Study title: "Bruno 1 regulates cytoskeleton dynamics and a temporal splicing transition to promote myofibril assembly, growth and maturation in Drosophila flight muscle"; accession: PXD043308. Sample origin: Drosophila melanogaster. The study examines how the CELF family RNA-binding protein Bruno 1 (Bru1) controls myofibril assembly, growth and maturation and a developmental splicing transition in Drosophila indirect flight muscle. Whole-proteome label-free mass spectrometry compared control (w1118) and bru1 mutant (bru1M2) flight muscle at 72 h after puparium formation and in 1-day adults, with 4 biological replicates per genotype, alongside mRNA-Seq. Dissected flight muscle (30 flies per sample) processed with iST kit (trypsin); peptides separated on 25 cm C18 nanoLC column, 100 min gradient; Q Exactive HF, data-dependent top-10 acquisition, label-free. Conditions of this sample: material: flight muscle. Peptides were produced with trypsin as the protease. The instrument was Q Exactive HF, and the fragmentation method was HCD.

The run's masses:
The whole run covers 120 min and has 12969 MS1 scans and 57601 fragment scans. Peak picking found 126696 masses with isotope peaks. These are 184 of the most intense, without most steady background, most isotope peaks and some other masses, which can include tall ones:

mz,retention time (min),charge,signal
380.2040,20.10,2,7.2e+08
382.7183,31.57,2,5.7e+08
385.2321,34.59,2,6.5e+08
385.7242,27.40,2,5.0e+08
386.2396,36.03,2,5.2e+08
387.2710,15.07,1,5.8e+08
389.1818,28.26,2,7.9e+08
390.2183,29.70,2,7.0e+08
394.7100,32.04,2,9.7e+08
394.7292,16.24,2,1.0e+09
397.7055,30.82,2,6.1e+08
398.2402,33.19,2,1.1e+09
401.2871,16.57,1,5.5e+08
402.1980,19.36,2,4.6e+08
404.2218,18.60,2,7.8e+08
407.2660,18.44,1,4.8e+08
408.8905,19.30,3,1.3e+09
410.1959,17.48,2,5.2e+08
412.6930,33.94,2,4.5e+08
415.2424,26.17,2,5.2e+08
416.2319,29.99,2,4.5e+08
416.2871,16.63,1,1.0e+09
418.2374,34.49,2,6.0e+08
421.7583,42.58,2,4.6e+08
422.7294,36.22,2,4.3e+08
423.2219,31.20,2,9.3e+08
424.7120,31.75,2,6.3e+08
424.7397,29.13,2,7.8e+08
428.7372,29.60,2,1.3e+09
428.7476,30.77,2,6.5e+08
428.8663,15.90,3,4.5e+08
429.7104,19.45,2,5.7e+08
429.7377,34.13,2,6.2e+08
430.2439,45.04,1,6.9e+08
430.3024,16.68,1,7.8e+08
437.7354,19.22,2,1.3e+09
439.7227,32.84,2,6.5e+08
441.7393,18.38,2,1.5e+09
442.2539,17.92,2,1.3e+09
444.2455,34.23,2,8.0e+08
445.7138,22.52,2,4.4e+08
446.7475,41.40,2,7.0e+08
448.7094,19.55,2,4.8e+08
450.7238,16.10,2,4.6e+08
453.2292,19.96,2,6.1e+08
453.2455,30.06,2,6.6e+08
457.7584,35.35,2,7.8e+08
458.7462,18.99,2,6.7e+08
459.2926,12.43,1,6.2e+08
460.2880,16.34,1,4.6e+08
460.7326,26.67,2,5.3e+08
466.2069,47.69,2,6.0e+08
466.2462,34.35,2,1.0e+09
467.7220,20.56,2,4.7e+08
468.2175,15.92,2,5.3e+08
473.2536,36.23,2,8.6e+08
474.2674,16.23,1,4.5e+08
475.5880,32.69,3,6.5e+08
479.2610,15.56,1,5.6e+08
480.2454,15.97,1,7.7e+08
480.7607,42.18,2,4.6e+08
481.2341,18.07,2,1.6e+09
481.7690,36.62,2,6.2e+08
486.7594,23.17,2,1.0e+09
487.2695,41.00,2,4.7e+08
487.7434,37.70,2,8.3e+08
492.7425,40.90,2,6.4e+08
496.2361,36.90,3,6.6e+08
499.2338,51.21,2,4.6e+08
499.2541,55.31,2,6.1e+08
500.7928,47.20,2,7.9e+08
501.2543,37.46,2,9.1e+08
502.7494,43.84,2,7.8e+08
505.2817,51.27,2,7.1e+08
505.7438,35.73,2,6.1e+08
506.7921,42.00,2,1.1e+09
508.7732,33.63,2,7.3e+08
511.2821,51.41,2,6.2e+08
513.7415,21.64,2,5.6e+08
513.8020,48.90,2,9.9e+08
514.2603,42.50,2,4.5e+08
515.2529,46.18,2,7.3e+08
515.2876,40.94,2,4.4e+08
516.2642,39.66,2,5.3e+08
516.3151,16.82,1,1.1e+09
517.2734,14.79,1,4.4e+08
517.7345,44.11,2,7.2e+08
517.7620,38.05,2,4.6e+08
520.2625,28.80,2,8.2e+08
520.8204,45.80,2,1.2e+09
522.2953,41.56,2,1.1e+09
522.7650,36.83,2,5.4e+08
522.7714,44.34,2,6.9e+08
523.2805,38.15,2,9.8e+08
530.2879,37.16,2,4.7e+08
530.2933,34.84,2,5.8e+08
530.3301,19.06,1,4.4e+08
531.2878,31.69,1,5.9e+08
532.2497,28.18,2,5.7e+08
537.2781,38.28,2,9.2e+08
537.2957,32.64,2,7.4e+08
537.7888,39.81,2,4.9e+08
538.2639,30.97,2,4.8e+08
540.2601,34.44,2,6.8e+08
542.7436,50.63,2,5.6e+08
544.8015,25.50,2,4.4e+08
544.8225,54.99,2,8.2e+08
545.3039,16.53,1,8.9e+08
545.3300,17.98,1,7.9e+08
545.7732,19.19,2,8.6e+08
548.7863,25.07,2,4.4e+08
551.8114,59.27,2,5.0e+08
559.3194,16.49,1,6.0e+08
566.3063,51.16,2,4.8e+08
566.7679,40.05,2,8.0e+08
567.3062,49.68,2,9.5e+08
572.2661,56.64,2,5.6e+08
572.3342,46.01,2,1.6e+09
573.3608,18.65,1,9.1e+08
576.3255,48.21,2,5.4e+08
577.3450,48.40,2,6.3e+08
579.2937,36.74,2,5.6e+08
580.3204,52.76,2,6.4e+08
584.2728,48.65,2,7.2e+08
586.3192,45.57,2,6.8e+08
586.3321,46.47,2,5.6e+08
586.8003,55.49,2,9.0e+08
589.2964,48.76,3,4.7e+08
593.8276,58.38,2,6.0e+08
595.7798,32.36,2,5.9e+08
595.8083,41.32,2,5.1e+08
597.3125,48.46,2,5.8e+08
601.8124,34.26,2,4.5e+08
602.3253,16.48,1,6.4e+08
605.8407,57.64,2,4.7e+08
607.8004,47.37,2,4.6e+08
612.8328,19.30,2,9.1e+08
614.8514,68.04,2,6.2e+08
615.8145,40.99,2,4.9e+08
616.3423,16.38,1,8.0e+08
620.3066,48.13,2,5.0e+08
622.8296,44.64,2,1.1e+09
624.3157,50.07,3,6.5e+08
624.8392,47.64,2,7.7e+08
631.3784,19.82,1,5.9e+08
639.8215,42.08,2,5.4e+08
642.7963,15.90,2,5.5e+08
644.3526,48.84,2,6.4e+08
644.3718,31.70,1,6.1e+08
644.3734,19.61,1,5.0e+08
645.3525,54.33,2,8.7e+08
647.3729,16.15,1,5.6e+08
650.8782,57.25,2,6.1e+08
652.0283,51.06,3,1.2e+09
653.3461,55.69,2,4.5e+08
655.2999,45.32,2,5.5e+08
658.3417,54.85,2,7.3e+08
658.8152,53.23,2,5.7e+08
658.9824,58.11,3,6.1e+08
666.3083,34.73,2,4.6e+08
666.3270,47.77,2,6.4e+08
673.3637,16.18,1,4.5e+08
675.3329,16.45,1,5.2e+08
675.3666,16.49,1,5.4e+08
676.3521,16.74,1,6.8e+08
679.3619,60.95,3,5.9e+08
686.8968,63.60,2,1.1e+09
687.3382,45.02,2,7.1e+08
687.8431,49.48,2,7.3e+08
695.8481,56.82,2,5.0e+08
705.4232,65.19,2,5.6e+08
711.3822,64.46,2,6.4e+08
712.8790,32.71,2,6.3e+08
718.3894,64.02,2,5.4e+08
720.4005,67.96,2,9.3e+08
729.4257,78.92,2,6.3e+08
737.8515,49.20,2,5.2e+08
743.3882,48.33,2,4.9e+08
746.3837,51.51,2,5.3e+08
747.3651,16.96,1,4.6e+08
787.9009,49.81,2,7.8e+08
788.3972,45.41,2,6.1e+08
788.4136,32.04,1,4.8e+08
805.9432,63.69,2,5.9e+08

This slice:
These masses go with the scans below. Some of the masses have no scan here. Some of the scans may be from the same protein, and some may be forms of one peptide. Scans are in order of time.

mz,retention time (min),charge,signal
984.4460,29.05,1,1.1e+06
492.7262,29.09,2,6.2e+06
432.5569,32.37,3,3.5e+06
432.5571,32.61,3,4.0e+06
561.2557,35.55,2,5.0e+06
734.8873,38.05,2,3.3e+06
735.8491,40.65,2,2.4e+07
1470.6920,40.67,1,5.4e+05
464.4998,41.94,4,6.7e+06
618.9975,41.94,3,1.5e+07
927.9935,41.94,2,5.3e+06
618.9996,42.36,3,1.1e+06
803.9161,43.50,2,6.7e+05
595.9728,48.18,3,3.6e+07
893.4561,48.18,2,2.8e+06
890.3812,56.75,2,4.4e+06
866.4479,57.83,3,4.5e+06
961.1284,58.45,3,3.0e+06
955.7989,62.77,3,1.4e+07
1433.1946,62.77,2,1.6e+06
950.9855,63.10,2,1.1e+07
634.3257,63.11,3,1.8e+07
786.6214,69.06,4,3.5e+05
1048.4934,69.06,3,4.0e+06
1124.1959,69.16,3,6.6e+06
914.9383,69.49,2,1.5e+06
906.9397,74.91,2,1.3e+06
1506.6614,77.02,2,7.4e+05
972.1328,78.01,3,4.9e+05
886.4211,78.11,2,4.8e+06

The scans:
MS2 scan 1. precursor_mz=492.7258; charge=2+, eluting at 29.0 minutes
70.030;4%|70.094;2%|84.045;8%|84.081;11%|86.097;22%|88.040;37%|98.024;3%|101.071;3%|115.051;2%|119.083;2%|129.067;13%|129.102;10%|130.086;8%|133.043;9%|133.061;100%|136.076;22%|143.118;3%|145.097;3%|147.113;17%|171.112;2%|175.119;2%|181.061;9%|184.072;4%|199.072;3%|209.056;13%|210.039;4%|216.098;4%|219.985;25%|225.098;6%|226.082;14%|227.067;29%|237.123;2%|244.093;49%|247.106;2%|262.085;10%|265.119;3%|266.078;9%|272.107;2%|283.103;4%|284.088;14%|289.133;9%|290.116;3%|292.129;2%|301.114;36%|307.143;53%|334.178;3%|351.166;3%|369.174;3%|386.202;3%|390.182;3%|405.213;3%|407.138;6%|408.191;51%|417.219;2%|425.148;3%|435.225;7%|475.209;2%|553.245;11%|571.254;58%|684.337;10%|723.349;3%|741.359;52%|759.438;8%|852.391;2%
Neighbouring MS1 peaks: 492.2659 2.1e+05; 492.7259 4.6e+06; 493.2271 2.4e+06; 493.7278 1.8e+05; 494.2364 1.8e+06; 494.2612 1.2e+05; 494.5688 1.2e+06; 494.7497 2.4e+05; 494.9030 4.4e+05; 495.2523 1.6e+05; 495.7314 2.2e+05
Matched peaks: y1 +K (147.113), y2 +C[Carbamidomethyl] (307.143), y3 +T (408.191), y4 +Y (571.254), y5 +I (684.337), y6 +G (741.359), b2 +DQ (244.093), b3 +G (301.114), y1-18 (129.102), y1-17 (130.086), y2-18 (289.133), y2-17 (290.116), y3-18 (390.182), y4-18 (553.245), y6-18 (723.349), y7-17 (852.391), b2-18 (226.082), b2-17 (227.067), b3-18 (283.103), b3-17 (284.088), a1 (88.040), a2 (216.098), int GI-28 (143.118), int GI (171.112), int YT-28 (237.123), int YT-18 (247.106), int TC[Carbamidomethyl] (262.085), int YT (265.119), int GIY (334.178), int YTC[Carbamidomethyl]-18 (407.138), int YTC[Carbamidomethyl] (425.148), int GIYT (435.225), imm Q-17 (84.045), imm K-17 (84.081), imm L/I (86.097), imm Q (101.071), imm C(cam) (133.043), imm Y (136.076)
Potential peptides:
1. DQGIYTC[Carbamidomethyl]K [99%]

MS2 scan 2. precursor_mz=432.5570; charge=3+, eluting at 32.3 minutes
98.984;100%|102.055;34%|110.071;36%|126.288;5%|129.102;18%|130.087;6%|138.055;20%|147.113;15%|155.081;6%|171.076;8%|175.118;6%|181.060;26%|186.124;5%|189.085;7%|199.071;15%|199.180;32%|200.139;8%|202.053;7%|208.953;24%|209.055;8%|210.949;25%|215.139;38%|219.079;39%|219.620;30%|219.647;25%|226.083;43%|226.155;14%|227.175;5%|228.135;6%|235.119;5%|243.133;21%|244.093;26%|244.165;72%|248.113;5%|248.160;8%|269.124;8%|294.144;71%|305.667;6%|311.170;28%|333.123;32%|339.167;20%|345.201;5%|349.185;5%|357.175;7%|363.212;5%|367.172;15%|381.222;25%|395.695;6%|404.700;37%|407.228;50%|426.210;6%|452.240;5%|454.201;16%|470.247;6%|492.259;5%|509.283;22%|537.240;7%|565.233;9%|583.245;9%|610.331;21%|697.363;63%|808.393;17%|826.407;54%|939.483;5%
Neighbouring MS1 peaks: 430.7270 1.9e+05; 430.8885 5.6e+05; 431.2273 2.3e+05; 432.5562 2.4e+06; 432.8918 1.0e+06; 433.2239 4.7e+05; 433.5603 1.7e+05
Matched peaks: y1 +K (147.113), y2 +P (244.165), y3 +H (381.222), y4 +Q (509.283), y5 +T (610.331), y5^2 (305.667), y6 +S (697.363), y6^2 (349.185), y7 +E (826.407), y8 +I (939.483), y8^2 (470.247), b2 +EN (244.093), b3 +I (357.175), y1-18 (129.102), y1-17 (130.087), y2-18 (226.155), y3-18 (363.212), y4-17 (492.259), y7-18 (808.393), y7-18^2 (404.700), b2-18 (226.083), b3-18 (339.167), a1 (102.055), int TQH (367.172), int STQH (454.201), imm H (110.071)
Potential peptides:
1. ENIIESTQHPK [99%]

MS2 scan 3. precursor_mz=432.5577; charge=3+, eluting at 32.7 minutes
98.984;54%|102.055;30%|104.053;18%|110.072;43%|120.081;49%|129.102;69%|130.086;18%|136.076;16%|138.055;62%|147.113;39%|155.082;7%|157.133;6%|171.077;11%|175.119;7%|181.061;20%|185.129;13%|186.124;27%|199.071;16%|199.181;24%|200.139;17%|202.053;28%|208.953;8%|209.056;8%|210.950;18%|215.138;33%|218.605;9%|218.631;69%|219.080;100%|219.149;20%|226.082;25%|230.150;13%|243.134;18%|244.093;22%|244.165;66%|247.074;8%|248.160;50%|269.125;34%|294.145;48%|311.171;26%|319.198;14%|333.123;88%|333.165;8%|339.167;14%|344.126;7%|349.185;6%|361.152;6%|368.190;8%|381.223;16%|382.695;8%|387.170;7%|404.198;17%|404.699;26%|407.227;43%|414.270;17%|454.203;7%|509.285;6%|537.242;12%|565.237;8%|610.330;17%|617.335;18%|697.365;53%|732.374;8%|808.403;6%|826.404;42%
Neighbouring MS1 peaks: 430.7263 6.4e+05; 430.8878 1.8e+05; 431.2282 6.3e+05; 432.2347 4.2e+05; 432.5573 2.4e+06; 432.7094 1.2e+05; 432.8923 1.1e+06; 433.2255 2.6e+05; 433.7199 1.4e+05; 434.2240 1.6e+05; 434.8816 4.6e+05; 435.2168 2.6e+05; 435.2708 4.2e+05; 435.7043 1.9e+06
The same precursor as scan 2 and at about the same time. The peaks in common include that scan's y1, y2, y3, y4, y5, y6, y6^2 and y7.
Matched peaks: y1 +K (147.113), y2 +P (244.165), y3 +H (381.223), y4 +Q (509.285), y5 +T (610.330), y6 +S (697.365), y6^2 (349.185), y7 +E (826.404), b2 +EN (244.093), y1-18 (129.102), y1-17 (130.086), y7-18^2 (404.699), b2-18 (226.082), b3-18 (339.167), a1 (102.055), int STQH (454.203), imm H (110.072)
Potential peptides:
1. ENIIESTQHPK [99%]

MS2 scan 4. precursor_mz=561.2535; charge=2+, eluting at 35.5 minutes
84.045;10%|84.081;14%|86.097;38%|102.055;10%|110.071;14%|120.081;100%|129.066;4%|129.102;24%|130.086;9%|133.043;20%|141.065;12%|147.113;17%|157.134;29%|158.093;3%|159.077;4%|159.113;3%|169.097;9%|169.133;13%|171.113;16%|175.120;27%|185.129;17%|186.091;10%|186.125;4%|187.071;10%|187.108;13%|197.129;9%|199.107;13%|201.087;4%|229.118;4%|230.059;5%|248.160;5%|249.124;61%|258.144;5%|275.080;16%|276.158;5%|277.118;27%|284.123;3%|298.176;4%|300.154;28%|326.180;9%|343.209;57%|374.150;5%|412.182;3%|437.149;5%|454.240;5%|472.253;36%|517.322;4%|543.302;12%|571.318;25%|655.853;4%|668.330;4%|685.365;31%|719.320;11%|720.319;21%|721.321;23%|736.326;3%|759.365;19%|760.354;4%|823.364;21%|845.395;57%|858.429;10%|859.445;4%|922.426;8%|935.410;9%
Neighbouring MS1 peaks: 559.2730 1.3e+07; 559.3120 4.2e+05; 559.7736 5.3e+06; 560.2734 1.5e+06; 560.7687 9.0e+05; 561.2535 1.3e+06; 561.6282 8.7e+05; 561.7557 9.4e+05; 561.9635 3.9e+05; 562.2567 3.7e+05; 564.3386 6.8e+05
Matched peaks: y1 +R (175.120), y3 +PA (343.209), y4 +E (472.253), y5 +V (571.318), y6 +N (685.365), y7 +C[Carbamidomethyl] (845.395), b2 +FE (277.118), b3 +C[Carbamidomethyl] (437.149), y1-17 (158.093), y3-17 (326.180), y4-18 (454.240), y6-17 (668.330), a2 (249.124), int PA (169.097), int VE (229.118), int C[Carbamidomethyl]N (275.080), int C[Carbamidomethyl]NV (374.150), imm E-18 (84.045), imm E (102.055), imm F (120.081), imm C(cam) (133.043)
Potential peptides:
1. FEC[Carbamidomethyl]NVEPAR [99%]
Another precursor seems to contribute: TPVSEDM[Oxidation]LGR/2 at m/z 560.77, with b2 (199.107), b3 (298.176), y6 (736.326), y7 (823.364), y8 (922.426)

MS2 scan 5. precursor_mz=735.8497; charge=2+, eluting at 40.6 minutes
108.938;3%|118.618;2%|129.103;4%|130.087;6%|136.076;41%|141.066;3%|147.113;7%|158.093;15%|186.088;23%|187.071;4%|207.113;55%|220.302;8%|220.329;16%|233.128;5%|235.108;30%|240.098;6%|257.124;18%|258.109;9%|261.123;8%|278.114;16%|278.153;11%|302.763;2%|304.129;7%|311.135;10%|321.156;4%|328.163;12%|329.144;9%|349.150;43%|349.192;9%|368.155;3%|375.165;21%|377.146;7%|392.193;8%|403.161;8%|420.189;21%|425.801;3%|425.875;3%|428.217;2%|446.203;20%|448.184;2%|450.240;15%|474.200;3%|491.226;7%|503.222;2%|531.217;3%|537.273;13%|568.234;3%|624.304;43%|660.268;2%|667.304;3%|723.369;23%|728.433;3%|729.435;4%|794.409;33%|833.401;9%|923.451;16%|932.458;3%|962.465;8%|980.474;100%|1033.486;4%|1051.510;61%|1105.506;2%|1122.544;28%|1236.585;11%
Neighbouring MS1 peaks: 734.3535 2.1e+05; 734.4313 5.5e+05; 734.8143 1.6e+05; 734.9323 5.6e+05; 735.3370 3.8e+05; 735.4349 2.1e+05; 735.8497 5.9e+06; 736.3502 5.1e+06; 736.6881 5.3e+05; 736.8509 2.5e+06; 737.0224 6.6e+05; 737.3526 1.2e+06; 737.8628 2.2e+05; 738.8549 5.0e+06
Matched peaks: y1 +K (147.113), y2 +M (278.153), y3 +A (349.192), y4 +T (450.240), y5 +S (537.273), y6 +S (624.304), y7 +V (723.369), y8 +A (794.409), y9 +E (923.451), y10 +G (980.474), y11 +A (1051.510), y12 +A (1122.544), y13 +N (1236.585), b2 +AY (235.108), b3 +N (349.150), b4 +A (420.189), b5 +A (491.226), y1-18 (129.103), y1-17 (130.087), y10-18 (962.465), b4-17 (403.161), b5-17 (474.200), b6-17 (531.217), b7-17 (660.268), a2 (207.113), a3 (321.156), a4 (392.193), int NA-28 (158.093), int NA (186.088), int GE (187.071), int AGE-18 (240.098), int NAA (257.124), int AGE (258.109), int YN (278.114), int AAGE (329.144), imm Y (136.076)
Potential peptides:
1. AYNAAGEAVSSTAMK [99%]

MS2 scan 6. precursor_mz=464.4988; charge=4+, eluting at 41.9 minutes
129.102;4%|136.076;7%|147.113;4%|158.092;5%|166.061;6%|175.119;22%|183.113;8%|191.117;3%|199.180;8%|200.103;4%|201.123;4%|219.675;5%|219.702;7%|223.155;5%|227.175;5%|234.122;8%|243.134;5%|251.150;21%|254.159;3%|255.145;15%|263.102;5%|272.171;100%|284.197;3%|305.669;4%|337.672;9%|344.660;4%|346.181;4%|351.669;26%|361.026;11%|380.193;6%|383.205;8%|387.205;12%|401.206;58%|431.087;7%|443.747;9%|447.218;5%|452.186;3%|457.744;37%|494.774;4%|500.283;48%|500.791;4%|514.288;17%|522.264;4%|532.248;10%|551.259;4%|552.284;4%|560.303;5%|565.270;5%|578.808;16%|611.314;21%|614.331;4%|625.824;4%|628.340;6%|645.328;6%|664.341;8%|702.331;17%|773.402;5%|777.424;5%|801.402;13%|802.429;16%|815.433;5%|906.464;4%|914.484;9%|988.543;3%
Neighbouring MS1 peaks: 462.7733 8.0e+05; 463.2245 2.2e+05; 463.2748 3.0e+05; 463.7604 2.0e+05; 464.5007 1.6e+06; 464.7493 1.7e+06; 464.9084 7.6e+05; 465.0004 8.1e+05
Matched peaks: y1 +R (175.119), y2 +P (272.171), y4 +VE (500.283), y5 +Q (628.340), b2 +LH (251.150), b3 +E (380.193), b5 +GQ (565.270), b6 +H (702.331), b6^2 (351.669), b7 +V (801.402), b7^2 (401.206), b8 +L (914.484), b8^2 (457.744), b9^2 +L (514.288), b10^2 +E (578.808), b11^2 +A (614.331), y1-17 (158.092), y2-18 (254.159), y2-17 (255.145), y3-18 (383.205), y5-17 (611.314), y5-18^2 (305.669), a2 (223.155), a7 (773.402), int LL-28 (199.180), int AQ (200.103), int LL (227.175), int LE (243.134), int HEGQ (452.186)
Potential peptides:
1. LHEGQHVLLEAQVEPR [90%]

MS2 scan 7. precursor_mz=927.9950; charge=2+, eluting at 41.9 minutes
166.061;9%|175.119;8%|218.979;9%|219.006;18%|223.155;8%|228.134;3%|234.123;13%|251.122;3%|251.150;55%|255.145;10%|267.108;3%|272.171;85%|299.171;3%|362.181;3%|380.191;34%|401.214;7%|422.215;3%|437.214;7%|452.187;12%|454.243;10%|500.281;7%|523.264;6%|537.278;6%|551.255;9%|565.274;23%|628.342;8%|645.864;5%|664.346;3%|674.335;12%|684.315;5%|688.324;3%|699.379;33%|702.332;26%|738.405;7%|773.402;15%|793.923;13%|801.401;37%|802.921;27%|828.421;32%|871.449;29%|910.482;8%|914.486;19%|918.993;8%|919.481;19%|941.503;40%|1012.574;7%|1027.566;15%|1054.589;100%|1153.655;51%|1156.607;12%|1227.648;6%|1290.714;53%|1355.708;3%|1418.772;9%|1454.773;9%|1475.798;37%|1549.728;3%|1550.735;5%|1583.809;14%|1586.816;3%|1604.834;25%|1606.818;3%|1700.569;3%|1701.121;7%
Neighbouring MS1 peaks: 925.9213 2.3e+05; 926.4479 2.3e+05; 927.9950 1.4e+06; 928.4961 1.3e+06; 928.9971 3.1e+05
Same neutral mass as scan 6, in a different charge state and at about the same time. The peaks in common include that scan's b5, b6, b7, b8, y1, y2, y4 and y5.
Matched peaks: y1 +R (175.119), y2 +P (272.171), y3 +E (401.214), y4 +V (500.281), y5 +Q (628.342), y6 +A (699.379), y7 +E (828.421), y8 +L (941.503), y9 +L (1054.589), y10 +V (1153.655), y11 +H (1290.714), y11^2 (645.864), y12 +Q (1418.772), y13 +G (1475.798), y13^2 (738.405), y14 +E (1604.834), y14^2 (802.921), y15^2 +H (871.449), b2 +LH (251.150), b3 +E (380.191), b4 +G (437.214), b5 +Q (565.274), b6 +H (702.332), b7 +V (801.401), b8 +L (914.486), b9 +L (1027.566), b10 +E (1156.607), b11 +A (1227.648), b12 +Q (1355.708), b13 +V (1454.773), b14 +E (1583.809), y2-17 (255.145), y14-18 (1586.816), y14-18^2 (793.923), b3-18 (362.181), b6-18 (684.315), a2 (223.155), a5 (537.278), a6 (674.335), a7 (773.402), prec-18^2 (918.993), prec-17^2 (919.481), int QV (228.134), int HE (267.108), int AQV (299.171), int GQHV (422.215), int HEGQ (452.187)
Potential peptides:
1. LHEGQHVLLEAQVEPR [99%]

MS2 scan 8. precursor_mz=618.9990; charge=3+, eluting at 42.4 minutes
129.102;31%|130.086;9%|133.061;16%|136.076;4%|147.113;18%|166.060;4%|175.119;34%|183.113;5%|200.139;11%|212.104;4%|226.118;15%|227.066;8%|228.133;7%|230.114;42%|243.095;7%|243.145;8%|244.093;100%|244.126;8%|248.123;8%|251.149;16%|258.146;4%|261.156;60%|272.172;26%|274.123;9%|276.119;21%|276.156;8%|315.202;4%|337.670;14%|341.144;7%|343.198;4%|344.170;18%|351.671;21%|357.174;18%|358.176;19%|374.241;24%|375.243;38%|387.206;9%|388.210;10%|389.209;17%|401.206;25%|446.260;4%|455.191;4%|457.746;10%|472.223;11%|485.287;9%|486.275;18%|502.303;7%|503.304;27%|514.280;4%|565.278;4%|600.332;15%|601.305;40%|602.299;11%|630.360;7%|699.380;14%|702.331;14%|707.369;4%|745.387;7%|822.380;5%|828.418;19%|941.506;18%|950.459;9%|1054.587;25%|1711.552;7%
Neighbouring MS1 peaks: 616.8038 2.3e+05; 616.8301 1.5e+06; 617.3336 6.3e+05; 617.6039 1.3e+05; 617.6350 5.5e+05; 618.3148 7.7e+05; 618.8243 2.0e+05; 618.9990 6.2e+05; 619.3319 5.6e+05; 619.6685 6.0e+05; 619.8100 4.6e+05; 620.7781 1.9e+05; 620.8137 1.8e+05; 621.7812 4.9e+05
Same neutral mass as scan 7, at another charge and at about the same time. Shared peaks include that scan's b5, b6, y1, y2, y6, y7, y8 and y9.
Matched peaks: y1 +R (175.119), y2 +P (272.172), y6 (699.380), y7 +E (828.418), y8 +L (941.506), y9 +L (1054.587), b2 +LH (251.149), b5 +EGQ (565.278), b6 +H (702.331), b6^2 (351.671), b7^2 +V (401.206), b8^2 +L (457.746), b9^2 +L (514.280), int QVE (357.174)
Potential peptides:
1. LHEGQHVLLEAQVEPR [99%]

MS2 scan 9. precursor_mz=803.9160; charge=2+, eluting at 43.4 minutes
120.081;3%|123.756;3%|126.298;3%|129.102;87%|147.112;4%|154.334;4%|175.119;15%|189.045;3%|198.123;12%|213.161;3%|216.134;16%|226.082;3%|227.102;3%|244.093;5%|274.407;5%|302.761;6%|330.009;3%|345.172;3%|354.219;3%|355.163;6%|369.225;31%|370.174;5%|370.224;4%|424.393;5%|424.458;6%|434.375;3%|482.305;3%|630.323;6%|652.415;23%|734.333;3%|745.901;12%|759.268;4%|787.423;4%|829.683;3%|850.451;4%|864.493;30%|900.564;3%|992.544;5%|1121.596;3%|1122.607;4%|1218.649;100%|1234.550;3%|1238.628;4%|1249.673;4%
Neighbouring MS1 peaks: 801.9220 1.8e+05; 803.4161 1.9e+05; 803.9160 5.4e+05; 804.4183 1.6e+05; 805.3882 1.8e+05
Matched peaks: y1 +R (175.119), y3 +PP (369.225), y4 +I (482.305), y6 +LG (652.415), y8 +PD (864.493), y9 +Q (992.544), y10 +E (1121.596), y11 +P (1218.649), y14^2 +GSK (745.901), b4-18 (370.174), int SK-18 (198.123), int SK (216.134), int PE (227.102), int PEQ (355.163), y10 iso1 (1122.607)
Potential peptides:
1. DGSKPEQPDLGIPPR as its M+1 isotope [99%]

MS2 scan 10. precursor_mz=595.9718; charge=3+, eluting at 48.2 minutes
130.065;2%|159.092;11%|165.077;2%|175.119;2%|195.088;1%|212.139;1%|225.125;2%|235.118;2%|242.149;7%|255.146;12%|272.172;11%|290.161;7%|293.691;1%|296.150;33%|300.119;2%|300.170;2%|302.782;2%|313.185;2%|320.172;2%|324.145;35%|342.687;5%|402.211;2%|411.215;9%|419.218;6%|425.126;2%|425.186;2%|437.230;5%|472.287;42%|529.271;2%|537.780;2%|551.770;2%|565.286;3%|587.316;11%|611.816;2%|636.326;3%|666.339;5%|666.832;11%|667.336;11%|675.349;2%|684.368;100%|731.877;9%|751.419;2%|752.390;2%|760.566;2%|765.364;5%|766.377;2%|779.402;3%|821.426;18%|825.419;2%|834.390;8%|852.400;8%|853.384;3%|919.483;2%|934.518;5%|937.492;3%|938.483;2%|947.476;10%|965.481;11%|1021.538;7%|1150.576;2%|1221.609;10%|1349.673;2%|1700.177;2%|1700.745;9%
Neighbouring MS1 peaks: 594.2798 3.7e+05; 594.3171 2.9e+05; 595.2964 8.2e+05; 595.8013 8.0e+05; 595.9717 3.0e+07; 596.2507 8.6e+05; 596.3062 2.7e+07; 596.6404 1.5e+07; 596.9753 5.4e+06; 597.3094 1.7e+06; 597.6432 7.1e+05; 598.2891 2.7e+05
Matched peaks: y1 +R (175.119), y2 +P (272.172), y4 +SL (472.287), y5 +D (587.316), y6 +P (684.368), y6^2 (342.687), y7 +H (821.426), y7^2 (411.215), y8 +L (934.518), y9 +S (1021.538), y10 +E (1150.576), y11 +A (1221.609), y12 +Q (1349.673), y12^2 (675.349), y13^2 +L (731.877), b2 +HW (324.145), b3 +L (437.230), b4 +Q (565.286), b5 +A (636.326), b6 +E (765.364), b7 +S (852.400), b8 +L (965.481), b9^2 +H (551.770), y2-17 (255.146), y6-17 (667.336), y7-18^2 (402.211), y12-18^2 (666.339), y12-17^2 (666.832), b3-18 (419.218), b7-18 (834.390), b8-18 (947.476), a2 (296.150), a8 (937.492), int HP (235.118), int LQ (242.149), int PDS (300.119), int WL (300.170), int LQA (313.185), imm W (159.092)
Potential peptides:
1. HWLQAESLHPDSLPR [99%]

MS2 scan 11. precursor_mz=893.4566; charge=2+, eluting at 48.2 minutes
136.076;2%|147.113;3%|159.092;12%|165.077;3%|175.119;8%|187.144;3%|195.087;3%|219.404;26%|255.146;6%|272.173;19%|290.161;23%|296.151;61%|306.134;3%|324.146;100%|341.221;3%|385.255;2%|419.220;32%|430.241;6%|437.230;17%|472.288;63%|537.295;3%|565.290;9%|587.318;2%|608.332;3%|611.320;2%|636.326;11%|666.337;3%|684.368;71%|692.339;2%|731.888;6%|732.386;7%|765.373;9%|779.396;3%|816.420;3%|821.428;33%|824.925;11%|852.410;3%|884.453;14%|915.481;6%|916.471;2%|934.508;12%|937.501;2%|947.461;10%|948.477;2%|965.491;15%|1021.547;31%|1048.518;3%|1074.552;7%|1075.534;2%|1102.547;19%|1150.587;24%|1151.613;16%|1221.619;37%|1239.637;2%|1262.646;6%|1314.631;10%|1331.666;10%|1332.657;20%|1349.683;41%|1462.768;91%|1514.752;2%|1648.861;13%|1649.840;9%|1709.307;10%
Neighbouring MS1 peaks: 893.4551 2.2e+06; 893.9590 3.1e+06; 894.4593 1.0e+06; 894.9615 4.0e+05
The same neutral mass as scan 10, in a different charge state and at about the same time. Shared peaks include that scan's y6, y7, y8, y9, y10, y11, y12 and y13^2.
Matched peaks: y1 +R (175.119), y2 +P (272.173), y3 +L (385.255), y4 +S (472.288), y5 +D (587.318), y6 +P (684.368), y7 +H (821.428), y8 +L (934.508), y9 +S (1021.547), y10 +E (1150.587), y11 +A (1221.619), y11^2 (611.320), y12 +Q (1349.683), y13 +L (1462.768), y13^2 (731.888), y14 +W (1648.861), y14^2 (824.925), b2 +HW (324.146), b3 +L (437.230), b4 +Q (565.290), b5 +A (636.326), b6 +E (765.373), b7 +S (852.410), b8 +L (965.491), b9 +H (1102.547), b11 +PD (1314.631), b13 +SL (1514.752), y2-17 (255.146), y12-18 (1331.666), y12-17 (1332.657), y12-18^2 (666.337), y14-17^2 (816.420), b2-18 (306.134), b3-18 (419.220), b8-18 (947.461), a2 (296.151), a4 (537.295), a5 (608.332), a9 (1074.552), prec-18^2 (884.453), imm W (159.092), y13^2 iso1 (732.386)
Potential peptides:
1. HWLQAESLHPDSLPR [99%]

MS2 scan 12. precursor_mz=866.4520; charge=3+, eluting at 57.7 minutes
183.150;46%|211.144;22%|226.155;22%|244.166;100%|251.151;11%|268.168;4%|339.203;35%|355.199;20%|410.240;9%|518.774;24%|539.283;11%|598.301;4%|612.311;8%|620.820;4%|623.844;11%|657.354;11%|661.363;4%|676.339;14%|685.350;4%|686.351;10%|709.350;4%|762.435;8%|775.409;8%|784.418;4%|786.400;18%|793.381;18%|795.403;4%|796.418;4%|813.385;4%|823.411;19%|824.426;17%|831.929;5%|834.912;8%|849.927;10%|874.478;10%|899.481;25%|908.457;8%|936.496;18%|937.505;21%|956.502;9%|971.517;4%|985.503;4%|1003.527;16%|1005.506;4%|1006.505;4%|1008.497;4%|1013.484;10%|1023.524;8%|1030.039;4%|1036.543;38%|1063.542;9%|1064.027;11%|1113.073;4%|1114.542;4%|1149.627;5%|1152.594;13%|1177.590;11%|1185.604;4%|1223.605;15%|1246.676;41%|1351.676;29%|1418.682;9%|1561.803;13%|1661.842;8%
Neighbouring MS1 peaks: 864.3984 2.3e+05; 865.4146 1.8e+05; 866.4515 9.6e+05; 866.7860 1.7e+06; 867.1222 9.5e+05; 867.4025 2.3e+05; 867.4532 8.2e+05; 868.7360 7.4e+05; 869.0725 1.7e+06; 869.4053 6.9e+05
Matched peaks: y2 +PK (244.166), y6 (657.354), y7 +E (786.400), y8 +L (899.481), y9 +H (1036.543), y9^2 (518.774), y10 +I (1149.627), y11 +P (1246.676), y11^2 (623.844), y15 (1661.842), y17^2 +HL (956.502), y18^2 +F (1030.039), b2 +PL (211.144), b3 +Q (339.203), b4 +A (410.240), b5 +E (539.283), b6 +F (686.351), b7 +H (823.411), b8 +L (936.496), b9 +S (1023.524), b11 +EA (1223.605), b11^2 (612.311), b12 +Q (1351.676), b12^2 (676.339), b14 +PI (1561.803), b15^2 +H (849.927), b19^2 (1063.542), b20^2 +V (1113.073), b21^2 +E (1177.590), y2-18 (226.155), y3-18 (355.199), b9-18 (1005.506), a2 (183.150), int HL (251.151), int PIHLEA (661.363), b8 iso1 (937.505), b9-18 iso1 (1006.505)
Potential peptides:
1. PLQAEFHLSEAQPIHLEANVEPK [99%]

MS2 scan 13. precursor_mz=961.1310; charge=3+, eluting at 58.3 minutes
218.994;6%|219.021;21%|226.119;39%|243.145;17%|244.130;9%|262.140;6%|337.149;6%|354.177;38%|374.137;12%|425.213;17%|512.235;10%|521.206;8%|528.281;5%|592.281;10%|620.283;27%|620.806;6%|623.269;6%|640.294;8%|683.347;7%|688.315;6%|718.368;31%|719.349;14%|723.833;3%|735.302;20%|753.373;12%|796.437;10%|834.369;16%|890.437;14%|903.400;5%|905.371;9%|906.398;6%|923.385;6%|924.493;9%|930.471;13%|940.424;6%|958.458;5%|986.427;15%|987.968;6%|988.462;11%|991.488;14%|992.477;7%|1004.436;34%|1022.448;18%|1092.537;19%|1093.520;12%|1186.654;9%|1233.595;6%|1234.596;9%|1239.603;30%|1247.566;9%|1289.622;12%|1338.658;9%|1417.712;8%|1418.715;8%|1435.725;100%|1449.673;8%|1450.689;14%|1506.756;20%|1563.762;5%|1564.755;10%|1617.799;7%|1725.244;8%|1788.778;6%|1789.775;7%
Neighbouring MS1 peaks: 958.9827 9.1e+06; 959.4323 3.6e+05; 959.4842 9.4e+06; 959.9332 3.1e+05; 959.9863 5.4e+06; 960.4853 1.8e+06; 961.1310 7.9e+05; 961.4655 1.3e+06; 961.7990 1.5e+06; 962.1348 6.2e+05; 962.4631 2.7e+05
Matched peaks: y2 +DK (262.140), y4 +SY (512.235), y5 +Q (640.294), y6 +L (753.373), y7 +H (890.437), y8 +T (991.488), y9 +T (1092.537), y10 +F (1239.603), y11 +V (1338.658), y12 +P (1435.725), y12^2 (718.368), y13 +A (1506.756), y16^2 +PQQ (930.471), b5 (620.283), b6 +V (719.349), b7 +D (834.369), b9 +ST (1022.448), b11 +PQ (1247.566), y2-18 (244.130), y5-17 (623.269), y12-18 (1417.712), y12-17 (1418.715), y14-17 (1617.799), b8-18 (903.400), b9-64 (958.458), b9-18 (1004.436), a5 (592.281), int PQ (226.119), int PQQ (354.177), int PEM[Oxidation] (374.137), int PQQA (425.213), int PEM[Oxidation]F (521.206), int PVFTTH (683.347), int PEM[Oxidation]FVD (735.302)
Potential peptides:
1. VPEM[Oxidation]FVDSTPQQAPVFTTHLQSYDK [95%]

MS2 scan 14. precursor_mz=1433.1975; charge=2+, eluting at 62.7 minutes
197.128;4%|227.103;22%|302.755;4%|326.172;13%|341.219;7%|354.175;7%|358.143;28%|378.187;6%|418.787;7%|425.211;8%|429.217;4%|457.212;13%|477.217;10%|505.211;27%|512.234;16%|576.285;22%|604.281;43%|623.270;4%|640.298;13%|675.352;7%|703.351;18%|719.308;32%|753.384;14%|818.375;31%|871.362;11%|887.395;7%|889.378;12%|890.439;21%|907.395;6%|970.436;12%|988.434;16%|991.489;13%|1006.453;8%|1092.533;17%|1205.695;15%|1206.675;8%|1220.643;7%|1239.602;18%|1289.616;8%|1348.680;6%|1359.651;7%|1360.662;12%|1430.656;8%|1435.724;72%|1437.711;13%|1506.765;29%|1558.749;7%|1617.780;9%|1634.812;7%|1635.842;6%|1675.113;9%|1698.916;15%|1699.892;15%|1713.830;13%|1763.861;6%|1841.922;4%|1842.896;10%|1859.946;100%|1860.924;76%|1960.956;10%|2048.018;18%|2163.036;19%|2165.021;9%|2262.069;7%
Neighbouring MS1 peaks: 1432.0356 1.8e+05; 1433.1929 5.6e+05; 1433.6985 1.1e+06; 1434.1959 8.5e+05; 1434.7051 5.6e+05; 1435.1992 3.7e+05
Relative to scan 13, this peptide measures about 15.99 Da lighter. Shared peaks include scan 13's y5, y6, y7, y8, y9, y10, y12 and y13. Shifted by that mass: scan 13's b5 to 604.281, b6 to 703.351, b7 to 818.375, b9 to 1006.453.
Matched peaks: y3 +YDK (425.211), y4 +S (512.234), y5 +Q (640.298), y6 +L (753.384), y7 +H (890.439), y8 +T (991.489), y9 +T (1092.533), y10 +F (1239.602), y12 +PV (1435.724), y13 +A (1506.765), y14 +Q (1634.812), y16 +PQ (1859.946), y17 +T (1960.956), y18 +S (2048.018), y19 +D (2163.036), y20 +V (2262.069), b2 +VP (197.128), b3 +E (326.172), b4 +M (457.212), b5 +F (604.281), b6 +V (703.351), b7 +D (818.375), b9 +ST (1006.453), b12 +PQQ (1359.651), b13 +A (1430.656), y5-17 (623.270), y14-17 (1617.780), y16-18 (1841.922), y16-17 (1842.896), b8-18 (887.395), b9-18 (988.434), a4 (429.217), a5 (576.285), a6 (675.352), int PE (227.103), int PQQ (354.175), int PEM (358.143), int MFV (378.187), int PEMF (505.211), int PEMFVD (719.308)
Potential peptides:
1. VPEMFVDSTPQQAPVFTTHLQSYDK [99%]

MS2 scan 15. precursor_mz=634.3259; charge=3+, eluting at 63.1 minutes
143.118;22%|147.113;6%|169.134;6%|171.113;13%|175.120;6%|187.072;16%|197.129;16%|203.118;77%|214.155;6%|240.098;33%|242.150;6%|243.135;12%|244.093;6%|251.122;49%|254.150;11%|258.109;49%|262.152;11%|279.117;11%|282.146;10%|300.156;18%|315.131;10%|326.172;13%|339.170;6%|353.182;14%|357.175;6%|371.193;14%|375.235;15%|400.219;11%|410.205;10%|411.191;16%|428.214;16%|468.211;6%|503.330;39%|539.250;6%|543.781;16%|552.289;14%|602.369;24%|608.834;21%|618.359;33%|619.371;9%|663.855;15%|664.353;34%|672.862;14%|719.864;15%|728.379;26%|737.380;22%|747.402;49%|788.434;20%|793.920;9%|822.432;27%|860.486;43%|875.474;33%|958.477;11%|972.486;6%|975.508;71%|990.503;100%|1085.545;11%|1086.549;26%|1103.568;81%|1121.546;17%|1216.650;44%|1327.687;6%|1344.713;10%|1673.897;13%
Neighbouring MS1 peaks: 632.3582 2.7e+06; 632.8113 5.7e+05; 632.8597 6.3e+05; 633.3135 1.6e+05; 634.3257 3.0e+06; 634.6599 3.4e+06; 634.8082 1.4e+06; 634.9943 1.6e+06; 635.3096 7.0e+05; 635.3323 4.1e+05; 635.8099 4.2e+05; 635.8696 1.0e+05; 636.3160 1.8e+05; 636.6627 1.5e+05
Matched peaks: y1 +K (147.113), y4 +SLR (503.330), y5 +D (618.359), y6 +E (747.402), y7 +L (860.486), y8 +D (975.508), y9 +Q (1103.568), y9^2 (552.289), y10 +I (1216.650), y10^2 (608.834), y11 +Q (1344.713), y11^2 (672.862), y12^2 +E (737.380), y13^2 +L (793.920), y14^2 +G (822.432), b3 +GAE (258.109), b4 +G (315.131), b5 +L (428.214), y8-17 (958.477), y9-18 (1085.545), y9-17 (1086.549), y9-17^2 (543.781), y11-17 (1327.687), y11-18^2 (663.855), y11-17^2 (664.353), y12-18^2 (728.379), b3-18 (240.098), b5-18 (410.205), b6-18 (539.250), a5 (400.219), int GL-28 (143.118), int GL (171.113), int EG (187.072), int QI-28 (214.155), int QI (242.150), int LE (243.135), int QD (244.093), int EGL-18 (282.146), int EGL (300.156), int LEQ-18 (353.182), int IQD (357.175), int LEQ (371.193)
Potential peptides:
1. GAEGLEQIQDLEDSLRK [99%]
Another precursor seems to contribute: FMDSWNLISR/2 at m/z 634.81, with y1 (175.120), y2 (262.152), b2 (279.117), y3 (375.235), y7 (875.474), y8 (990.503), y9 (1121.546)

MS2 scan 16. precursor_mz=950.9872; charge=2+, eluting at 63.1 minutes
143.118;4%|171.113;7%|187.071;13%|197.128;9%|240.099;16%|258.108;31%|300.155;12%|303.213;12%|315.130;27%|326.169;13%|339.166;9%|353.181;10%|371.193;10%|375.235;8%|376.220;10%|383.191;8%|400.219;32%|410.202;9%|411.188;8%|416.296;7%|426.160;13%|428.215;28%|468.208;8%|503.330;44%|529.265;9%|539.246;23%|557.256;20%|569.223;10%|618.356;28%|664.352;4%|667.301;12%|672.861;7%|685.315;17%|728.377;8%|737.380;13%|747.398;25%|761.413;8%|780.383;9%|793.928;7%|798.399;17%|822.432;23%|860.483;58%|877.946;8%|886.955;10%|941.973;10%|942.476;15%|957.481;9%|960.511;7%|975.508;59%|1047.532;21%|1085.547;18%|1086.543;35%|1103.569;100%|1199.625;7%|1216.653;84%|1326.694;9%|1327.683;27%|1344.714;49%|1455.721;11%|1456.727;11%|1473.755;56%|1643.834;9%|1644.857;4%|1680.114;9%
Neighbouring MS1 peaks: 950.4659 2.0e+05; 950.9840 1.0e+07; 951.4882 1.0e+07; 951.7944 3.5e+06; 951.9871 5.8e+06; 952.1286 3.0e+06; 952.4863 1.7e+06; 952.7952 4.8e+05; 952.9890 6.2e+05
The same neutral mass as scan 15, in a different charge state and at about the same time. Shared peaks include scan 15's y8, y9, y10, y11, y11^2, y12^2, y13^2 and y14^2.
Matched peaks: y2 +RK (303.213), y3 +L (416.296), y4 +S (503.330), y5 +D (618.356), y6 +E (747.398), y7 +L (860.483), y8 +D (975.508), y9 +Q (1103.569), y10 +I (1216.653), y11 +Q (1344.714), y11^2 (672.861), y12 +E (1473.755), y12^2 (737.380), y13^2 +L (793.928), y14^2 +G (822.432), y15^2 +E (886.955), b3 +GAE (258.108), b4 +G (315.130), b5 +L (428.215), b6 +E (557.256), b7 +Q (685.315), b8 +I (798.399), y9-17 (1086.543), y10-17 (1199.625), y11-18 (1326.694), y11-17 (1327.683), y11-17^2 (664.352), y12-17 (1456.727), y12-18^2 (728.377), b3-18 (240.099), b5-18 (410.202), b6-18 (539.246), b7-18 (667.301), b8-18 (780.383), a5 (400.219), a6 (529.265), prec-18^2 (941.973), prec-17^2 (942.476), int GL-28 (143.118), int GL (171.113), int EG (187.071), int EGL (300.155), int LEQ-18 (353.181), int LEQ (371.193)
Potential peptides:
1. GAEGLEQIQDLEDSLRK [99%]

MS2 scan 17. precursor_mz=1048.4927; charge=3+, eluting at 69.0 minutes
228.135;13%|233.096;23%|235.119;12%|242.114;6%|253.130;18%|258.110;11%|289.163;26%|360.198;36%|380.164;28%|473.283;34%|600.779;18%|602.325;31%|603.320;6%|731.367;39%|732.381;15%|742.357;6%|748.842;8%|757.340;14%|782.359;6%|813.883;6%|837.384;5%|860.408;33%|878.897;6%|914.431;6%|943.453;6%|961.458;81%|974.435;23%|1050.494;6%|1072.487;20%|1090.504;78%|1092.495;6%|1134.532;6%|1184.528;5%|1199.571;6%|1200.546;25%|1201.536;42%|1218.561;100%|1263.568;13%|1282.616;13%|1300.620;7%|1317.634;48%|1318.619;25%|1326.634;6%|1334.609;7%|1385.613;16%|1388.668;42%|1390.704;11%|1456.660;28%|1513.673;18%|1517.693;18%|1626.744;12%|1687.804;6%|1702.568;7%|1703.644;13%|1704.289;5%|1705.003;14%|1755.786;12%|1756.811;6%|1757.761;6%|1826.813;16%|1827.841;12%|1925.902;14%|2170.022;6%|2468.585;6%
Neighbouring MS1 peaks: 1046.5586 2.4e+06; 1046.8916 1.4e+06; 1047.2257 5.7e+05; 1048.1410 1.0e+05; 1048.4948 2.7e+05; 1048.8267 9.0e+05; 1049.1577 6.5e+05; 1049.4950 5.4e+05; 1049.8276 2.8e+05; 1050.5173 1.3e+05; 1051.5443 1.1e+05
Matched peaks: y2 +NR (289.163), y3 +A (360.198), y4 +L (473.283), y5 +E (602.325), y6 +E (731.367), y7 +E (860.408), y8 +T (961.458), y9 +E (1090.504), y10 +Q (1218.561), y11 +V (1317.634), y12 +A (1388.668), y13 +E (1517.693), y15 +GL (1687.804), y20 (2170.022), b2 +TM (233.096), b3 +F (380.164), b7 (837.384), b8 +H (974.435), b10 +PQ (1199.571), b12 +GE (1385.613), b13 +A (1456.660), b14 +G (1513.673), b14^2 (757.340), b15 +L (1626.744), b15^2 (813.883), b16 +E (1755.786), b17 +A (1826.813), b18 +V (1925.902), y8-18 (943.453), y9-18 (1072.487), y10-18 (1200.546), y10-17 (1201.536), y10-18^2 (600.779), y11-17 (1300.620), int VQ (228.135), int HP (235.119), int QE (258.110)
Potential peptides:
1. TMFLDTQHPQGEAGLEAVQETEEELANR [99%]

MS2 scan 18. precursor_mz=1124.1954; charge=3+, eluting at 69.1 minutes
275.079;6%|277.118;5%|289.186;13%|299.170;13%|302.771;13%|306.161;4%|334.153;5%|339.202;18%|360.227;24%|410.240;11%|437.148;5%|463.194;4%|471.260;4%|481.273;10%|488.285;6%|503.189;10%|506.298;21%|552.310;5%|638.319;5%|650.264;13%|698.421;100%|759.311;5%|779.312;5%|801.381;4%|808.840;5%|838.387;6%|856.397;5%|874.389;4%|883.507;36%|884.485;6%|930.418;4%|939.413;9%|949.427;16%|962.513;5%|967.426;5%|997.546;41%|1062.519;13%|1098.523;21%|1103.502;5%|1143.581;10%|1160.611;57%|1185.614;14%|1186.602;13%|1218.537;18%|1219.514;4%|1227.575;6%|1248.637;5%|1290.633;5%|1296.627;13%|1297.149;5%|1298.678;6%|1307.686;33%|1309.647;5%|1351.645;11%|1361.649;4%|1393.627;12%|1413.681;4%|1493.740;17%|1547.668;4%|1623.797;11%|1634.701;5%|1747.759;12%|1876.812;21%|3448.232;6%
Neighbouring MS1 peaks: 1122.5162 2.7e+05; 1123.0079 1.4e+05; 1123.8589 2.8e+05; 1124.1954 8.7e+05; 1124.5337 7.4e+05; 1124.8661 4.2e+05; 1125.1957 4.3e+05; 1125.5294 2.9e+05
Matched peaks: y3 +AAK (289.186), y4 +A (360.227), y5 +Q (488.285), y7 +PL (698.421), y9 +GQ (883.507), y10 +N (997.546), y11 +Y (1160.611), y12 +F (1307.686), y13 +W (1493.740), b2 +FE (277.118), b3 +C[Carbamidomethyl] (437.148), b5 +NV (650.264), b6 +E (779.312), b9 +PAR (1103.502), b10 +D (1218.537), b13 +PTM (1547.668), b14 +S (1634.701), b15 +I (1747.759), b15^2 (874.389), b16 +E (1876.812), y5-17 (471.260), y11-17 (1143.581), y12-17 (1290.633), y24-18^2 (1351.645), b14-18^2 (808.840), b16-17^2 (930.418), int C[Carbamidomethyl]N (275.079), int QPL (339.202), int PLQA (410.240), int YNGQ (463.194)
Potential peptides:
1. FEC[Carbamidomethyl]NVEPARDPTMSIEWFYNGQPLQAAAK as its M+1 isotope [99%]

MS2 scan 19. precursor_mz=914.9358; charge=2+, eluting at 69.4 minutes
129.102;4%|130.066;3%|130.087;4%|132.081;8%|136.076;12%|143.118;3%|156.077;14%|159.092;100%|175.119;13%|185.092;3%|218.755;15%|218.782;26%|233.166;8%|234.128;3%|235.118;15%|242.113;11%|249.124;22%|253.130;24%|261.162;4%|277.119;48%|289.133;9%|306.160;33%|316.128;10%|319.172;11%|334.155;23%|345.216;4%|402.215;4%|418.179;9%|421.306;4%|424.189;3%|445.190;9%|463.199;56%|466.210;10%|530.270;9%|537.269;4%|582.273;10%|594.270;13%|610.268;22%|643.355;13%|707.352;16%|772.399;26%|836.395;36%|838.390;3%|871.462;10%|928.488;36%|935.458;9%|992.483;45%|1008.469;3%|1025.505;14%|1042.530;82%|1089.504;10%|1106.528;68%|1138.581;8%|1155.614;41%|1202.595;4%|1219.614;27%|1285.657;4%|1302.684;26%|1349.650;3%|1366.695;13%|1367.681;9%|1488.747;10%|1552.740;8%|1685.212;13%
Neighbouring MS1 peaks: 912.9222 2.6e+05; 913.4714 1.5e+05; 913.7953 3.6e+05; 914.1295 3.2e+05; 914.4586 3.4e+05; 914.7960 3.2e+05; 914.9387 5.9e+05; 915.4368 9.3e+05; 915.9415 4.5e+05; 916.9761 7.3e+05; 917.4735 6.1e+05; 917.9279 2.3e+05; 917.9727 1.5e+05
Matched peaks: y1 +R (175.119), y3 +GS (319.172), y4 +M[Oxidation] (466.210), y5 +Q (594.270), y6 +L (707.352), y7 +E (836.395), y8 +V (935.458), y9 +G (992.483), y10 +N (1106.528), y11 +I (1219.614), b2 +FE (277.119), b3 +W (463.199), b4 +F (610.268), y5-64 (530.270), y6-64 (643.355), y7-64 (772.399), y8-64 (871.462), y9-64 (928.488), y10-64 (1042.530), y10-17 (1089.504), y11-64 (1155.614), y11-17 (1202.595), y12-64 (1302.684), y12-17 (1349.650), b3-18 (445.190), a2 (249.124), a4 (582.273), int FI-28 (233.166), int FI (261.162), int WF-28 (306.160), int EW (316.128), int WF (334.155), imm W (159.092)
Potential peptides:
1. FEWFINGVELQM[Oxidation]GSR [99%]

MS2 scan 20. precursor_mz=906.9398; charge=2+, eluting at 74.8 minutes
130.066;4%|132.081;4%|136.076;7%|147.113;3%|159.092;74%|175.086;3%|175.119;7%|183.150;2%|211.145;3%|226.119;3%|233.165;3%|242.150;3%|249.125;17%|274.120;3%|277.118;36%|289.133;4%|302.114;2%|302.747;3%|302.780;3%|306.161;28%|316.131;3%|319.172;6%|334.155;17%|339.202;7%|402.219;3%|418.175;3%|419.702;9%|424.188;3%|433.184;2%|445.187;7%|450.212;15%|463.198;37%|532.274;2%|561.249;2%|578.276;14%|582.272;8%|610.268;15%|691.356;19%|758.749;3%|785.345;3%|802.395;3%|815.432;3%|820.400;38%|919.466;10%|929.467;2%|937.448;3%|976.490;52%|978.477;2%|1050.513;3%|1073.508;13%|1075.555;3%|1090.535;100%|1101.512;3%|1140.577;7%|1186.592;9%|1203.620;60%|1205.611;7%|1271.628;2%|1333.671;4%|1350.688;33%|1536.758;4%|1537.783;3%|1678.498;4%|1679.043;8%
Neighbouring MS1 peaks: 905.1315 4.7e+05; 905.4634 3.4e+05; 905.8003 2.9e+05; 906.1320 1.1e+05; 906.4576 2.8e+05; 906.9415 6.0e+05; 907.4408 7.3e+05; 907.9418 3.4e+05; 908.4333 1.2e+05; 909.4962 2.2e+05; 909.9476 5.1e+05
Compared with scan 19, the neutral mass is about 15.99 Da lighter. Shared peaks include that scan's b2, b3, b4, y1 and y3. Shifted by that mass: scan 19's y4 to 450.212, y5 to 578.276, y6 to 691.356, y7 to 820.400, y8 to 919.466.
Matched peaks: y1 +R (175.119), y3 +GS (319.172), y4 +M (450.212), y5 +Q (578.276), y6 +L (691.356), y7 +E (820.400), y8 +V (919.466), y9 +G (976.490), y10 +N (1090.535), y11 +I (1203.620), y12 +F (1350.688), y13 +W (1536.758), b2 +FE (277.118), b3 +W (463.198), b4 +F (610.268), y4-17 (433.184), y5-17 (561.249), y7-18 (802.395), y10-17 (1073.508), y11-17 (1186.592), y12-17 (1333.671), b3-18 (445.187), a2 (249.125), a4 (582.272), int LQ (242.150), int WF-28 (306.161), int EW (316.131), int WF (334.155), imm W (159.092)
Potential peptides:
1. FEWFINGVELQMGSR [99%]

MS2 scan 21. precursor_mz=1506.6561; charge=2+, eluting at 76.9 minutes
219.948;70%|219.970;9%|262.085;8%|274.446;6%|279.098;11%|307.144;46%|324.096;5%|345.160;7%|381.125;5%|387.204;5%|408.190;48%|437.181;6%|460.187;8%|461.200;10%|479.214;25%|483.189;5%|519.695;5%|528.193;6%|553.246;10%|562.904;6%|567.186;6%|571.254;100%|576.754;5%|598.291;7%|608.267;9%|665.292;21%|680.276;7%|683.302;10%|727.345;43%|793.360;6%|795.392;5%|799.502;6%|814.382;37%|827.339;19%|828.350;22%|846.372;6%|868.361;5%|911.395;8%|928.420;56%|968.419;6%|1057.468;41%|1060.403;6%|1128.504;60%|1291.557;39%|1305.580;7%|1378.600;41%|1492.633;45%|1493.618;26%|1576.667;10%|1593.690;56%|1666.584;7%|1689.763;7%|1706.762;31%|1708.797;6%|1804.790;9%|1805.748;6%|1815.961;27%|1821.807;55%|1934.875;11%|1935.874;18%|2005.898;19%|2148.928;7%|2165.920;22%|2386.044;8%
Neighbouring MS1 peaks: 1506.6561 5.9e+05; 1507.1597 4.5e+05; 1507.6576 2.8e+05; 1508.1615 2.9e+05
Matched peaks: y2 +C[Carbamidomethyl]K (307.144), y3 +T (408.190), y4 +Y (571.254), y6 +GV (727.345), y7 +S (814.382), y8 +N (928.420), y9 +E (1057.468), y10 +A (1128.504), y11 +Y (1291.557), y12 +S (1378.600), y13 +N (1492.633), y14 +T (1593.690), y15 +L (1706.762), y16 +D (1821.807), y16^2 (911.395), y17 +L (1934.875), y18 +A (2005.898), y19 +C[Carbamidomethyl] (2165.920), y21 +GY (2386.044), b4 (479.214), b6 +FG (683.302), b7 +Y (846.372), y4-18 (553.246), y14-17 (1576.667), y15-17 (1689.763), y16-17 (1804.790), y19-17 (2148.928), b4-18 (461.200), b5-18 (608.267), b6-18 (665.292), b7-18 (828.350), int TC[Carbamidomethyl] (262.085), int YD (279.098), int C[Carbamidomethyl]AL (345.160), int GYC[Carbamidomethyl] (381.125), int C[Carbamidomethyl]ALD (460.187), int YDFG (483.189), int FGYC[Carbamidomethyl] (528.193), y17 iso1 (1935.874)
Potential peptides:
1. SIYDFGYC[Carbamidomethyl]ALDLTNSYAENSGVYTC[Carbamidomethyl]K as its M+1 isotope [99%]

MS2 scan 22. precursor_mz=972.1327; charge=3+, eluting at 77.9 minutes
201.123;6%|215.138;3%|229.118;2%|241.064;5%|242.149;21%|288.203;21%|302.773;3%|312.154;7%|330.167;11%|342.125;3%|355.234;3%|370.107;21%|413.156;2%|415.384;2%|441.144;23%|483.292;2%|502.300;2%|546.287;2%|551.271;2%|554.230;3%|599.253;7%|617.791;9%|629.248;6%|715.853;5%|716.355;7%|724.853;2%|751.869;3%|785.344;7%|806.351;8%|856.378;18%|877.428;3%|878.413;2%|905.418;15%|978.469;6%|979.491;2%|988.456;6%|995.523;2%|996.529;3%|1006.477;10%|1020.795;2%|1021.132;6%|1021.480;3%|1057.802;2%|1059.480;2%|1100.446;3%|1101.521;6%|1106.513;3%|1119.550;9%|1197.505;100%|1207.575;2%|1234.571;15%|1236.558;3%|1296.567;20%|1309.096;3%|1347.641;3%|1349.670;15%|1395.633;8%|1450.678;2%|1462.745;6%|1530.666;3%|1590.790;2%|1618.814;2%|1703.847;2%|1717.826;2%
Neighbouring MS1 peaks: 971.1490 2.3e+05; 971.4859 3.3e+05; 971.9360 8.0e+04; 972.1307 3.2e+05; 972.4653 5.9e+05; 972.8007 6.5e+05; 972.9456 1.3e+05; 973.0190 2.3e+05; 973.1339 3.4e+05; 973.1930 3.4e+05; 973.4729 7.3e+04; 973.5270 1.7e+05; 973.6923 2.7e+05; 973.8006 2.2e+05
Matched peaks: y4 (629.248), y6 +GV (785.344), y7 +A (856.378), y9 +ED (1100.446), y10 +P (1197.505), y10^2 (599.253), y11 +V (1296.567), y12 +V (1395.633), b7 (806.351), b8 +V (905.418), b9 +T (1006.477), b10 +L (1119.550), b11 +D (1234.571), b11^2 (617.791), b12 +I (1347.641), b13^2 +T (724.853), b15 +AV (1618.814), b9-18 (988.456), b10-18 (1101.521), b10-18^2 (551.271), b13-18^2 (715.853), a9 (978.469), int VT (201.123), int TL (215.138), int LD (229.118), int TLD-18 (312.154), int TLD (330.167), b13-18^2 iso1 (716.355)
Potential peptides:
1. TTHDFGFVTLDITAVVPEDAGVYMC[Carbamidomethyl]R [99%]

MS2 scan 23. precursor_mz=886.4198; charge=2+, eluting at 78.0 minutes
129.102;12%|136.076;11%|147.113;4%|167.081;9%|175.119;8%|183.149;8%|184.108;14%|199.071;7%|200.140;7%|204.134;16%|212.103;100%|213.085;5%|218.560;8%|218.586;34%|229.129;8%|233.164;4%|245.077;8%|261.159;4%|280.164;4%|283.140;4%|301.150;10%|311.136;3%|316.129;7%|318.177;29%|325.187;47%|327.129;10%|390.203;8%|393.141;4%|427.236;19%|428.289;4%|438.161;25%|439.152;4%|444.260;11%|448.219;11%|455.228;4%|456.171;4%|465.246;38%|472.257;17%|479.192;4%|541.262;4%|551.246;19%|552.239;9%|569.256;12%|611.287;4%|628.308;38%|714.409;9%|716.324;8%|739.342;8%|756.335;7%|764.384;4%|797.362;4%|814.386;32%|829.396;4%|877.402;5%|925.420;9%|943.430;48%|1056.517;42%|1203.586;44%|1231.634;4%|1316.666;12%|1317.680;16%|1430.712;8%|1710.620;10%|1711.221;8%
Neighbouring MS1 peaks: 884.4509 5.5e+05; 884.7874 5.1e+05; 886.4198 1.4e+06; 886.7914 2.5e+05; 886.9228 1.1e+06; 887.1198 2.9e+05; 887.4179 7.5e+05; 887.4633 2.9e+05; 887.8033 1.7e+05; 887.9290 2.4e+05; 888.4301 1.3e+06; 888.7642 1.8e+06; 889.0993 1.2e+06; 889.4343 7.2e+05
Matched peaks: y1 +K (147.113), y2 +G (204.134), y3 +N (318.177), y4 +F (465.246), y5 +Y (628.308), y6 +W (814.386), y7 +E (943.430), y8 +I (1056.517), y9 +F (1203.586), y10 +L (1316.666), y11 +N (1430.712), y12^2 +P (764.384), b2 +ED (245.077), b4 +PN (456.171), b5 +L (569.256), b6 +F (716.324), y1-18 (129.102), y3-17 (301.150), y4-17 (448.219), y5-17 (611.287), y6-17 (797.362), y7-18 (925.420), b4-18 (438.161), b5-18 (551.246), a5 (541.262), int PN-28 (184.108), int PN (212.103), int DP (213.085), int LF-28 (233.164), int LF (261.159), int YF (311.136), int EW (316.129), int PNL (325.187), int DPN (327.129), int FIE (390.203), int PNLF (472.257), int EWY (479.192), imm Y (136.076), y10 iso1 (1317.680)
Potential peptides:
1. EDPNLFIEWYFNGK [99%]

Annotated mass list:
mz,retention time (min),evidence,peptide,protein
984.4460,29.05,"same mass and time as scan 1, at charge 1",DQGIYTC[Carbamidomethyl]K,sls
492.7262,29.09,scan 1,DQGIYTC[Carbamidomethyl]K,sls
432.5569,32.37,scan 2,ENIIESTQHPK,sls
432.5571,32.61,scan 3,ENIIESTQHPK,sls
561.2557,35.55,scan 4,FEC[Carbamidomethyl]NVEPAR,sls
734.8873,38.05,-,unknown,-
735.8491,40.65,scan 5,AYNAAGEAVSSTAMK,sls
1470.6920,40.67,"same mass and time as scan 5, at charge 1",AYNAAGEAVSSTAMK,sls
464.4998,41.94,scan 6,LHEGQHVLLEAQVEPR,sls
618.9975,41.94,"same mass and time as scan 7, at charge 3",LHEGQHVLLEAQVEPR,sls
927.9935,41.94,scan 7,LHEGQHVLLEAQVEPR,sls
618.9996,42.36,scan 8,LHEGQHVLLEAQVEPR,sls
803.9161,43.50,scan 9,DGSKPEQPDLGIPPR as its M+1 isotope,sls
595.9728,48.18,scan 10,HWLQAESLHPDSLPR,sls
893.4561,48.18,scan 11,HWLQAESLHPDSLPR,sls
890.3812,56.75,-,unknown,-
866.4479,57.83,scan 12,PLQAEFHLSEAQPIHLEANVEPK,sls
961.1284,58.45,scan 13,VPEM[Oxidation]FVDSTPQQAPVFTTHLQSYDK,sls
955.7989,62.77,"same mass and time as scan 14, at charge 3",VPEMFVDSTPQQAPVFTTHLQSYDK,sls
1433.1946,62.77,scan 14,VPEMFVDSTPQQAPVFTTHLQSYDK,sls
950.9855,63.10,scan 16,GAEGLEQIQDLEDSLRK,sls
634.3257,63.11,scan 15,GAEGLEQIQDLEDSLRK,sls
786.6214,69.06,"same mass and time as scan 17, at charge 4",TMFLDTQHPQGEAGLEAVQETEEELANR,sls
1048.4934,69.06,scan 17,TMFLDTQHPQGEAGLEAVQETEEELANR,sls
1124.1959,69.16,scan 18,FEC[Carbamidomethyl]NVEPARDPTMSIEWFYNGQPLQAAAK as its M+1 isotope,sls
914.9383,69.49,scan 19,FEWFINGVELQM[Oxidation]GSR,sls
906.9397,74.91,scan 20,FEWFINGVELQMGSR,sls
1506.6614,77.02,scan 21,SIYDFGYC[Carbamidomethyl]ALDLTNSYAENSGVYTC[Carbamidomethyl]K as its M+1 isotope,sls
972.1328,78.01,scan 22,TTHDFGFVTLDITAVVPEDAGVYMC[Carbamidomethyl]R,sls
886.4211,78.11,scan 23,EDPNLFIEWYFNGK,sls

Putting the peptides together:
- Scans 1, 2, 3, 4, 5, 6, 7, 8, 9, 10, 11, 12, 13, 14, 15, 16, 17, 18, 19, 20, 21, 22 and 23: 16 peptides of Titin (sls, Q9I7U4). These scans cover residues 2522-2536, 2539-2579, 2609-2649, 2718-2732, 2773-2801, 2804-2829, 2850-2877, 2897-2933, 2961-2968 and 2988-3030 of its 18141 residues.